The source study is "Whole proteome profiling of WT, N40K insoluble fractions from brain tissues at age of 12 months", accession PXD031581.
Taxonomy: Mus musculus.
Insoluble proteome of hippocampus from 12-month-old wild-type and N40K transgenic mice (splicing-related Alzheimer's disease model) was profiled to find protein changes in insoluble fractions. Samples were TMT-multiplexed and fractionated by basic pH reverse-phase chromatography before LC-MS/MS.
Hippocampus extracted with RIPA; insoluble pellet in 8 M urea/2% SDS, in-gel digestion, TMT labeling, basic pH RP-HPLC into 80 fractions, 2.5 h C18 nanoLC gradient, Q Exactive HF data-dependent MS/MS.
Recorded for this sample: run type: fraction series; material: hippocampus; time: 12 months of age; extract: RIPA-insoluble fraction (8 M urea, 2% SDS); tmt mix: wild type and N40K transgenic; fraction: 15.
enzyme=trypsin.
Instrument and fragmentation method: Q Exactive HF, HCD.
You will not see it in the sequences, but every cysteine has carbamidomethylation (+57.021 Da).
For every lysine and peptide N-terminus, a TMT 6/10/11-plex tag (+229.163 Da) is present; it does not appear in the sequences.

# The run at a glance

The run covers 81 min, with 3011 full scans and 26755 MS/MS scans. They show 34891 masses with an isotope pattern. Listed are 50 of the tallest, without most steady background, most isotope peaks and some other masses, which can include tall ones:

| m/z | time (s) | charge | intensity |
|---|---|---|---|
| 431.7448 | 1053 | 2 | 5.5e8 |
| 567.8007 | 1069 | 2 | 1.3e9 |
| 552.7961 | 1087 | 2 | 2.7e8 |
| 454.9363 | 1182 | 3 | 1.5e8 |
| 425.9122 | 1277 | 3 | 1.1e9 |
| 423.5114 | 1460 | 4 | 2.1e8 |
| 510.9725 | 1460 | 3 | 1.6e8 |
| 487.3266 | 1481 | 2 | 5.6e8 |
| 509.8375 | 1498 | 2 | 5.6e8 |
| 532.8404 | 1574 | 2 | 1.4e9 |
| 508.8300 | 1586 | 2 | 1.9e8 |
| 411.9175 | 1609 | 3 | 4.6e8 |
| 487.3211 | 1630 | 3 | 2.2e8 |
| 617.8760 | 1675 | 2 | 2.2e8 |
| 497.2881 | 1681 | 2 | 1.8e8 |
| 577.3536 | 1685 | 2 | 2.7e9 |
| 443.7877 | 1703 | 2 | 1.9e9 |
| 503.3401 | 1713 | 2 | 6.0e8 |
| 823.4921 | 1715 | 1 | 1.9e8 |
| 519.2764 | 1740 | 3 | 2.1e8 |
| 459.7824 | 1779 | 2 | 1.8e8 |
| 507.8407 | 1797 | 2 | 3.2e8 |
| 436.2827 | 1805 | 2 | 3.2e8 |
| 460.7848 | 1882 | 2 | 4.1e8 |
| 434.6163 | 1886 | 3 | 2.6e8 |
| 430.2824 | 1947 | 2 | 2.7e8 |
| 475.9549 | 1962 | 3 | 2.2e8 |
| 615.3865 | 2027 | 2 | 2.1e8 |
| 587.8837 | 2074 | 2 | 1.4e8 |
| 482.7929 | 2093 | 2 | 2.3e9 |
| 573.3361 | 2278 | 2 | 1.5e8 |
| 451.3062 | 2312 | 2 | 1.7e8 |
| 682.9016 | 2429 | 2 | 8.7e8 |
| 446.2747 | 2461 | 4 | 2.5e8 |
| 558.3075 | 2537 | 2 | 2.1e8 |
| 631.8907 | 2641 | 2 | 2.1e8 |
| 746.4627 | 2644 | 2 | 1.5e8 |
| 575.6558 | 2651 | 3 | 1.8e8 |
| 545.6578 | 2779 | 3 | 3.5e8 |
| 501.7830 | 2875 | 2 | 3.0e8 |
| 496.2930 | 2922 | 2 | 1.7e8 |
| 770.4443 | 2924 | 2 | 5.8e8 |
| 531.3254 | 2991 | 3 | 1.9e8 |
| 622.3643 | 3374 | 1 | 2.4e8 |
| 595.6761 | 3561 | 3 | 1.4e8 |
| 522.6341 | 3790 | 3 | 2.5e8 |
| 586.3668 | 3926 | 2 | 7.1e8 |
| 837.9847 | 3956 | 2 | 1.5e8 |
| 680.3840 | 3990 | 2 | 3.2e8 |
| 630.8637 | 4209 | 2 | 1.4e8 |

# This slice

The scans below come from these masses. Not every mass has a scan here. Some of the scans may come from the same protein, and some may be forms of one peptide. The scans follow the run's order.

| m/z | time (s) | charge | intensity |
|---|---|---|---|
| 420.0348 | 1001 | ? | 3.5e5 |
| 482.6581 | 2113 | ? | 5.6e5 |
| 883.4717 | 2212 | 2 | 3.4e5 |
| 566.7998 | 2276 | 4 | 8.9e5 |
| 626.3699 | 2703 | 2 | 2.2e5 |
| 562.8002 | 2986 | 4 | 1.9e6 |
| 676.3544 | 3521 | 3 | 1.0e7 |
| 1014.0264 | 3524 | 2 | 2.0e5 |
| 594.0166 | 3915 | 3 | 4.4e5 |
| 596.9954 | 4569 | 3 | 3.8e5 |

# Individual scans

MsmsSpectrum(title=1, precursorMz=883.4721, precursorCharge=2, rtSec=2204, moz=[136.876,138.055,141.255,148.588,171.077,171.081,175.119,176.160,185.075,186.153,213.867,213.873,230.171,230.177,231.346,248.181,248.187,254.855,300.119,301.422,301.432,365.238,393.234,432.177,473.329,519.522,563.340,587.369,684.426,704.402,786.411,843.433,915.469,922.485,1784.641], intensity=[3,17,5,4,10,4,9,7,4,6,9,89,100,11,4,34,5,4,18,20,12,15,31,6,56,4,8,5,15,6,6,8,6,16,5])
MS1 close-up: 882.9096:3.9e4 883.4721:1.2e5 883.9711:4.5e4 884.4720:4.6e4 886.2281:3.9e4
Peak assignments: y2 +PK at 473.329 | y3 +N at 587.369 | y4 +P at 684.426 | b1 +Y at 393.234 | b3 +LG at 563.340 | b7 at 922.485 | a1 at 365.238 | cleaved tag at 230.171
Peptide candidates:
1. YLGSASNCPNPK: firm, 99%
Source protein: Leucine-rich repeat-containing protein 58 (Lrrc58, Q3UGP9)

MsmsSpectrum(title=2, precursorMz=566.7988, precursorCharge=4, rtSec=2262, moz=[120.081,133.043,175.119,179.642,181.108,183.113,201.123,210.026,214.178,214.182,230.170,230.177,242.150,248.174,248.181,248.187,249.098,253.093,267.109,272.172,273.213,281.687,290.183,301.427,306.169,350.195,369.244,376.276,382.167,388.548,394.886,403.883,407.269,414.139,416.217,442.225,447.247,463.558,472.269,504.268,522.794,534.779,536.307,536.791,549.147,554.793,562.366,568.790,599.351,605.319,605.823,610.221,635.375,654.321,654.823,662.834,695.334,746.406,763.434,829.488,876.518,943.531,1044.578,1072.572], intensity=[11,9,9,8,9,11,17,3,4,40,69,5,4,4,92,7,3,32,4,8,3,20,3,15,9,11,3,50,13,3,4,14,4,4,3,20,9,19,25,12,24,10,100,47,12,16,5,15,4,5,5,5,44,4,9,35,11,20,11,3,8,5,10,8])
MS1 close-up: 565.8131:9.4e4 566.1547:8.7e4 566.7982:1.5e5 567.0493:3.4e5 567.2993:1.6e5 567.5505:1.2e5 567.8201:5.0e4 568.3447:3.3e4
Peak assignments: y1 +K at 376.276 | y2 +C at 536.307 | y3 +V at 635.375 | y4 +Q at 763.434 | y5 +L at 876.518 | b5(2+) at 447.247 | b6(2+) +N at 504.268 | b7(2+) +E at 568.790 | b9(3+) +HD at 463.558 | y4-NH3 at 746.406 | b5-CH4SO at 829.488 | b6-CH4SO at 943.531 | b7-CH4SO at 1072.572 | F immonium at 120.081 | C(cam) immonium at 133.043 | cleaved tag at 230.170
Peptide candidates:
1. RM(ox)FVNNEHDLQVCK: firm, 99%
Source protein: AP2-associated protein kinase 1 (Aak1, Q3UHJ0)

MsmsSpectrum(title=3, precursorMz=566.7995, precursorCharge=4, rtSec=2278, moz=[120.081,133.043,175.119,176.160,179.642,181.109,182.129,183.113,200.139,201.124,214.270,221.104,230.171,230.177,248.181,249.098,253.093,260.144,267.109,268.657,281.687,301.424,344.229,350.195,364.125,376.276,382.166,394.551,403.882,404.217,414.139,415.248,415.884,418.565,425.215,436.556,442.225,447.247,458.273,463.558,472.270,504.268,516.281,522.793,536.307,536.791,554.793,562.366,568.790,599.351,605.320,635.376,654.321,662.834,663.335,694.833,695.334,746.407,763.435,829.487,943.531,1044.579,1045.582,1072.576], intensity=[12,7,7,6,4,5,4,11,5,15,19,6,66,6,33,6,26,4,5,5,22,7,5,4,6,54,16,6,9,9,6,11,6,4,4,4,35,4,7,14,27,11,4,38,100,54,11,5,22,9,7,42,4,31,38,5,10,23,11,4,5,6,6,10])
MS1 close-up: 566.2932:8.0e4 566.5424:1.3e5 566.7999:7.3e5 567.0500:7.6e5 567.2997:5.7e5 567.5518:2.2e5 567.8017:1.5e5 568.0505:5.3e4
The same precursor as scan 2 and at about the same time. Recurring here: that scan's b5(2+), b6(2+), b7(2+), b9(3+), y1, y2, y3 and y4.
Peak assignments: y1 +K at 376.276 | y2 +C at 536.307 | y2(2+) at 268.657 | y3 +V at 635.376 | y4 +Q at 763.435 | b5(2+) at 447.247 | b6(2+) +N at 504.268 | b7(2+) +E at 568.790 | b8(3+) +H at 425.215 | b9(2+) +D at 694.833 | b9(3+) at 463.558 | y2-NH3(2+) at 260.144 | y4-NH3 at 746.407 | b2-NH3 at 516.281 | b5-CH4SO at 829.487 | b6-CH4SO at 943.531 | b7-CH4SO at 1072.576 | F immonium at 120.081 | C(cam) immonium at 133.043 | cleaved tag at 230.171
Peptide candidates:
1. RM(ox)FVNNEHDLQVCK: firm, 99%
Source protein: AP2-associated protein kinase 1 (Aak1, Q3UHJ0)

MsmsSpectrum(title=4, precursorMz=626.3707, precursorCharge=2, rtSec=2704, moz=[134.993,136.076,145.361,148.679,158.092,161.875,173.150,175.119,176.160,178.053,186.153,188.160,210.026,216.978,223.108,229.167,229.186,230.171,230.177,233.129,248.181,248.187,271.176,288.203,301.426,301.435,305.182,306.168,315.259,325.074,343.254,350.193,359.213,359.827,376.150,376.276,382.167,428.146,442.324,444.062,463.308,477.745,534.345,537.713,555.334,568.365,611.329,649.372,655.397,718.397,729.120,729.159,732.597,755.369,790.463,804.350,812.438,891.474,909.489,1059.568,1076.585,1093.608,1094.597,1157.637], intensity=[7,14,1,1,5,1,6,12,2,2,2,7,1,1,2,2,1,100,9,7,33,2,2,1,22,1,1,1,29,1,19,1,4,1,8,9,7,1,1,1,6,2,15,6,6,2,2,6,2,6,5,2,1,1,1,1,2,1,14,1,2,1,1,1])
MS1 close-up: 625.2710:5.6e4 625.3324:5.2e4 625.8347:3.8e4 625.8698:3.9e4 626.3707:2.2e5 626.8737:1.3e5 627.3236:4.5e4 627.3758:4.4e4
Peak assignments: y1 +K at 376.276 | y2 +S at 463.308 | y3 +A at 534.345 | y4 +D at 649.372 | y5 +Y at 812.438 | y6 +P at 909.489 | b1 +L at 343.254 | b4 +PYD at 718.397 | y6-H2O at 891.474 | a1 at 315.259 | int. PYD at 376.150 | Y immonium at 136.076 | cleaved tag at 230.171
Peptide candidates:
1. LPYDASK: firm, 99%
Source protein: Vascular endothelial growth factor receptor 1 (Flt1, P35969) (or a close relative)

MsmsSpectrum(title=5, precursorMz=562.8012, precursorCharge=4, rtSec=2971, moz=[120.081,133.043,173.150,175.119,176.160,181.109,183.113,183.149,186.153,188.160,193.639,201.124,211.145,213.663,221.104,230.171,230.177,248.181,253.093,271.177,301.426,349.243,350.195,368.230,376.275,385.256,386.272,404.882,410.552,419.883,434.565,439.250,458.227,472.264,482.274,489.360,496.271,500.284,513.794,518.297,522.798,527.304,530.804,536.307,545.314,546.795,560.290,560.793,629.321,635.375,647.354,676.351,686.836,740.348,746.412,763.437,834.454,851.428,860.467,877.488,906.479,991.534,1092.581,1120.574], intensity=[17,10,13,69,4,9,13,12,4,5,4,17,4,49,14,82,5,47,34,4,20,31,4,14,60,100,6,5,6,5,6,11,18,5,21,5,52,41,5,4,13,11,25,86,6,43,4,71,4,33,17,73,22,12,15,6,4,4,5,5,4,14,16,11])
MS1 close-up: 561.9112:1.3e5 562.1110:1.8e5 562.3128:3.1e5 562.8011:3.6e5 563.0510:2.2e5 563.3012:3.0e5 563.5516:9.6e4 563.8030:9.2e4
Compared with scan 2, this peptide measures about 15.99 Da lighter. Recurring here: that scan's y1, y2 and y3. Moved by the same mass, divided by the ion's charge: that scan's b5(2+) to 439.250, b6(2+) to 496.271, b7(2+) to 560.793, b9(3+) to 458.227.
Peak assignments: y1 +K at 376.275 | y2 +C at 536.307 | y3 +V at 635.375 | b1 +R at 386.272 | b1(2+) at 193.639 | b5 at 877.488 | b5(2+) at 439.250 | b6 +N at 991.534 | b6(2+) at 496.271 | b7 +E at 1120.574 | b7(2+) at 560.793 | b8(2+) +H at 629.321 | b8(3+) at 419.883 | b9(2+) +D at 686.836 | b9(3+) at 458.227 | y2-H2O at 518.297 | b2-NH3 at 500.284 | b3-NH3 at 647.354 | b5-NH3 at 860.467 | a7 at 1092.581 | F immonium at 120.081 | C(cam) immonium at 133.043 | cleaved tag at 230.171
Peptide candidates:
1. RMFVNNEHDLQVCK: firm, 99%
Source protein: AP2-associated protein kinase 1 (Aak1, Q3UHJ0)

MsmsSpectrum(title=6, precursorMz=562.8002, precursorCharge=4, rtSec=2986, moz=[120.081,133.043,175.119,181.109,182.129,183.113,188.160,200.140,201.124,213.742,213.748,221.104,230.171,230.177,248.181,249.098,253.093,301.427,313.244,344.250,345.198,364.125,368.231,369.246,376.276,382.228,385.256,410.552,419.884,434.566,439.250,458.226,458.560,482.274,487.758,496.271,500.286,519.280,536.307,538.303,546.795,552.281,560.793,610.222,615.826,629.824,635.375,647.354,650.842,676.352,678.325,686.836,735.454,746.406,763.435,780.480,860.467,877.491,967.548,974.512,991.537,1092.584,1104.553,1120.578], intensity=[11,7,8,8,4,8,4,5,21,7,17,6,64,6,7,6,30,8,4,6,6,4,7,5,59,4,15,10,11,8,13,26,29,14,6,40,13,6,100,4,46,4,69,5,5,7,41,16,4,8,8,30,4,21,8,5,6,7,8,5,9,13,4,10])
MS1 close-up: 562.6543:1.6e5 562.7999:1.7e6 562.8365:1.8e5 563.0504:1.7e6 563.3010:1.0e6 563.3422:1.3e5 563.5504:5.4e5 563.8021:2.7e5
Same precursor as scan 5 and at about the same time. The peaks in common include that scan's b7, b7(2+), b8(3+), b9(2+), b9(3+), y1, y2 and y3.
Peak assignments: y1 +K at 376.276 | y2 +C at 536.307 | y3 +V at 635.375 | b4(2+) at 382.228 | b5 +N at 877.491 | b5(2+) at 439.250 | b6 +N at 991.537 | b6(2+) at 496.271 | b7 +E at 1120.578 | b7(2+) at 560.793 | b8(3+) +H at 419.884 | b9(2+) +D at 686.836 | b9(3+) at 458.226 | y2-NH3 at 519.280 | y4-NH3 at 746.406 | b2-NH3 at 500.286 | b3-NH3 at 647.354 | b5-NH3 at 860.467 | b6-NH3 at 974.512 | b6-NH3(2+) at 487.758 | b7-NH3(2+) at 552.281 | b9-NH3(2+) at 678.325 | a7 at 1092.584 | int. HD at 253.093 | F immonium at 120.081 | C(cam) immonium at 133.043 | cleaved tag at 230.171 | b9(3+) isotope at 458.560
Peptide candidates:
1. RMFVNNEHDLQVCK: firm, 99%
Source protein: AP2-associated protein kinase 1 (Aak1, Q3UHJ0)

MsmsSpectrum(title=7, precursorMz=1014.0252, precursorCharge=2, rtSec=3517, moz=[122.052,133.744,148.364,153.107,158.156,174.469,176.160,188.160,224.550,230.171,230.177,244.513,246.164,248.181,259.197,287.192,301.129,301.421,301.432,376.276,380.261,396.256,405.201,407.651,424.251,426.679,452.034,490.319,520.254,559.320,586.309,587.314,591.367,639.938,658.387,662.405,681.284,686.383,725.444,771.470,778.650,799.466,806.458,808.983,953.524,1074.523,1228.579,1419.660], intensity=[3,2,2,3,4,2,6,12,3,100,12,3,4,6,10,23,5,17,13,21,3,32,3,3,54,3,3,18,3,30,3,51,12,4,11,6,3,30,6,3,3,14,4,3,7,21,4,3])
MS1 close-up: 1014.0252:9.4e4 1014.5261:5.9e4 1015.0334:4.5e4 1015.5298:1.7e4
Peak assignments: y1 +K at 376.276 | y2 +N at 490.319 | y3 +T at 591.367 | y4 +A at 662.405 | y6 +GS at 806.458 | y7 +F at 953.524 | y9 +CD at 1228.579 | b1 +G at 287.192 | b2 +H at 424.251 | b3 +Y at 587.314 | b4 +V at 686.383 | b5 +L at 799.466 | b7 +CD at 1074.523 | a1 at 259.197 | a2 at 396.256 | a3 at 559.320 | a4 at 658.387 | a5 at 771.470 | int. HY at 301.129 | cleaved tag at 230.171
Peptide candidates:
1. GHYVLCDFGSATNK: firm, 99%
Source protein: AP2-associated protein kinase 1 (Aak1, Q3UHJ0)

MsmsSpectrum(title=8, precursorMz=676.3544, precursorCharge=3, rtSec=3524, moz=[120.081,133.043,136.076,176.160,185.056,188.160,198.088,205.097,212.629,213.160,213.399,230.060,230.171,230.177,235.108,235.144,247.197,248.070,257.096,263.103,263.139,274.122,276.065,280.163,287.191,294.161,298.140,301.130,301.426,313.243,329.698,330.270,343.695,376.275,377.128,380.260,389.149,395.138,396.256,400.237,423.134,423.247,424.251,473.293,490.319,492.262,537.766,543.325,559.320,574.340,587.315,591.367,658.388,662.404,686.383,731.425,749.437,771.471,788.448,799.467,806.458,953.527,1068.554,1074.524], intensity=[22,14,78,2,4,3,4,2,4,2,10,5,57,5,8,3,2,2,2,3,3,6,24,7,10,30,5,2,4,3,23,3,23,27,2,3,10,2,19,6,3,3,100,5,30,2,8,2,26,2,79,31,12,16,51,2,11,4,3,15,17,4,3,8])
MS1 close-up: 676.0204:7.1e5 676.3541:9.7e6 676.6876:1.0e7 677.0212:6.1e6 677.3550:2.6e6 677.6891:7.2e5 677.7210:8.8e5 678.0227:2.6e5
The same neutral mass as scan 7, at another charge and at about the same time. The peaks in common include scan 7's b5, b7, y1, y2, y3, y4, y6 and y7.
Peak assignments: y1 +K at 376.275 | y2 +N at 490.319 | y3 +T at 591.367 | y4 +A at 662.404 | y5 +S at 749.437 | y6 +G at 806.458 | y7 +F at 953.527 | y8 +D at 1068.554 | b1 +G at 287.191 | b2 +H at 424.251 | b2(2+) at 212.629 | b3 +Y at 587.315 | b3(2+) at 294.161 | b4 +V at 686.383 | b4(2+) at 343.695 | b5 +L at 799.467 | b5(2+) at 400.237 | b7 +CD at 1074.524 | b7(2+) at 537.766 | y2-NH3 at 473.293 | y3-NH3 at 574.340 | y5-H2O at 731.425 | y6-H2O at 788.448 | a2 at 396.256 | a3 at 559.320 | a4 at 658.388 | a5 at 771.471 | int. FG at 205.097 | int. VL at 213.160 | int. DF-CO at 235.108 | int. YV-CO at 235.144 | int. CD-CO at 248.070 | int. DF at 263.103 | int. YV at 263.139 | int. LC at 274.122 | int. CD at 276.065 | int. HY at 301.130 | int. LCD at 389.149 | int. CDF at 423.134 | F immonium at 120.081 | C(cam) immonium at 133.043 | Y immonium at 136.076 | cleaved tag at 230.171
Peptide candidates:
1. GHYVLCDFGSATNK: firm, 99%
Source protein: AP2-associated protein kinase 1 (Aak1, Q3UHJ0)

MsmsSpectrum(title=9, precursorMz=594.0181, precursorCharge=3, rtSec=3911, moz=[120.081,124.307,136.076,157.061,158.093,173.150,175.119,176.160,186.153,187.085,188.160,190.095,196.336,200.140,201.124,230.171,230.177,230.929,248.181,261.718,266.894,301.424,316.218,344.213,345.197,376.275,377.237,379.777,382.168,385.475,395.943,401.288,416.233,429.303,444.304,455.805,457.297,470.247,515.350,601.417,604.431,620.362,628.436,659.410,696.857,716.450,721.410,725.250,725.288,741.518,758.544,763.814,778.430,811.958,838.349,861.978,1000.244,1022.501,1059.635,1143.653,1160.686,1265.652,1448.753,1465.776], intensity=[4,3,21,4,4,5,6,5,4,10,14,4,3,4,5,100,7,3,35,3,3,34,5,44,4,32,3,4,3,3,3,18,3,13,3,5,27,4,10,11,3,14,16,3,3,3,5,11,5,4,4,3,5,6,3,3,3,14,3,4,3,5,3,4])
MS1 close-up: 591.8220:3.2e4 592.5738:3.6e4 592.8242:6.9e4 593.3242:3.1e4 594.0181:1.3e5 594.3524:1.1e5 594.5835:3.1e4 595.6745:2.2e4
Peak assignments: y1 +K at 376.275 | y4 +ILR at 758.544 | y4(2+) at 379.777 | y7 +GED at 1059.635 | y8 +T at 1160.686 | b1 +N at 344.213 | b2 +I at 457.297 | b3 +Y at 620.362 | b4 +T at 721.410 | b5 +G at 778.430 | b7 +ED at 1022.501 | y2-NH3 at 515.350 | y3-NH3 at 628.436 | y4-NH3 at 741.518 | y8-NH3 at 1143.653 | a1 at 316.218 | a2 at 429.303 | Y immonium at 136.076 | cleaved tag at 230.171
Peptide candidates:
1. NIYTGEDILRK: firm, 99%
Source protein: Vascular endothelial growth factor receptor 1 (Flt1, P35969)

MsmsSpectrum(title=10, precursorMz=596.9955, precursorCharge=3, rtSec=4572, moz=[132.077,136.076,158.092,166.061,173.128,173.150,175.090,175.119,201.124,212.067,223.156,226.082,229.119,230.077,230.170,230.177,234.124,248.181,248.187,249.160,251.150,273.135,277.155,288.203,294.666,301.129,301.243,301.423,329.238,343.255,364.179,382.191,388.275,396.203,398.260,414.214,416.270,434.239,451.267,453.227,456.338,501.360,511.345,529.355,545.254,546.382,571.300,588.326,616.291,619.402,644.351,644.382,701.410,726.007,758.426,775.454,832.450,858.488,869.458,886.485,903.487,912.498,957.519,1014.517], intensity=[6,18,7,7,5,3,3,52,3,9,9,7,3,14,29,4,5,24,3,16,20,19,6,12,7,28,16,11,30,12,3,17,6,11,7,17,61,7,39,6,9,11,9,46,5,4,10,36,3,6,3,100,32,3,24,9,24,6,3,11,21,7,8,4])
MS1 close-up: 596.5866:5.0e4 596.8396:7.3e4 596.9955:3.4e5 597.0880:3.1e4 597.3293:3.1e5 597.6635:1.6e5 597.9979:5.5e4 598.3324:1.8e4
Peak assignments: y1 +R at 175.119 | y2 +I at 288.203 | y3 +Y at 451.267 | y4 +H at 588.326 | y4(2+) at 294.666 | y5 +L at 701.410 | y6 +M at 832.450 | y7 +A at 903.487 | b1 +V at 329.238 | b2 +S at 416.270 | b3 +L at 529.355 | b4 +D at 644.382 | b5 +N at 758.426 | b6 +Q at 886.485 | b7 +A at 957.519 | y1-NH3 at 158.092 | y3-NH3 at 434.239 | y4-NH3 at 571.300 | y8-NH3 at 1014.517 | b2-H2O at 398.260 | b3-H2O at 511.345 | b6-NH3 at 869.458 | a1 at 301.243 | a2 at 388.275 | a3 at 501.360 | a6 at 858.488 | int. SL-CO at 173.128 | int. SL at 201.124 | int. LH-CO at 223.156 | int. LD at 229.119 | int. DN at 230.077 | int. YI-CO at 249.160 | int. LH at 251.150 | int. HY-CO at 273.135 | int. YI at 277.155 | int. HY at 301.129 | int. MLH at 382.191 | int. LHY at 414.214 | int. AMLH at 453.227 | int. MLHY at 545.254 | Y immonium at 136.076 | cleaved tag at 230.170
Peptide candidates:
1. VSLDNQAMLHYIR: firm, 99%
Source protein: Protein CLEC16A (Clec16a, Q80U30)

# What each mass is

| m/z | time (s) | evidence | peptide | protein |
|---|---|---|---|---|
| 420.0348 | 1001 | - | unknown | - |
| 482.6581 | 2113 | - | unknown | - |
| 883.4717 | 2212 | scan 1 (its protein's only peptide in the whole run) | YLGSASNCPNPK | Lrrc58 (rests on one peptide) |
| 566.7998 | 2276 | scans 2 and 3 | RM(ox)FVNNEHDLQVCK | Aak1 |
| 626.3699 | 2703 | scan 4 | LPYDASK | Flt1 (or a close relative) |
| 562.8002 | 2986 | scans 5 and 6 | RMFVNNEHDLQVCK | Aak1 |
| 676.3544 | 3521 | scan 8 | GHYVLCDFGSATNK | Aak1 |
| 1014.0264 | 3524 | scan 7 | GHYVLCDFGSATNK | Aak1 |
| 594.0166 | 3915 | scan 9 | NIYTGEDILRK | Flt1 |
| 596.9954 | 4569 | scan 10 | VSLDNQAMLHYIR | Clec16a |

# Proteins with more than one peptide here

- Scans 2, 3, 5, 6, 7 and 8: 2 peptides of AP2-associated protein kinase 1 (Aak1, Q3UHJ0). These scans cover residues 75-88 and 188-201 of its 959 residues.
- Scans 4 and 9: 2 peptides of Vascular endothelial growth factor receptor 1 (Flt1, P35969). These scans cover residues 641-651 and 814-820 of its 1333 residues. 1 of the peptides could also come from a close relative.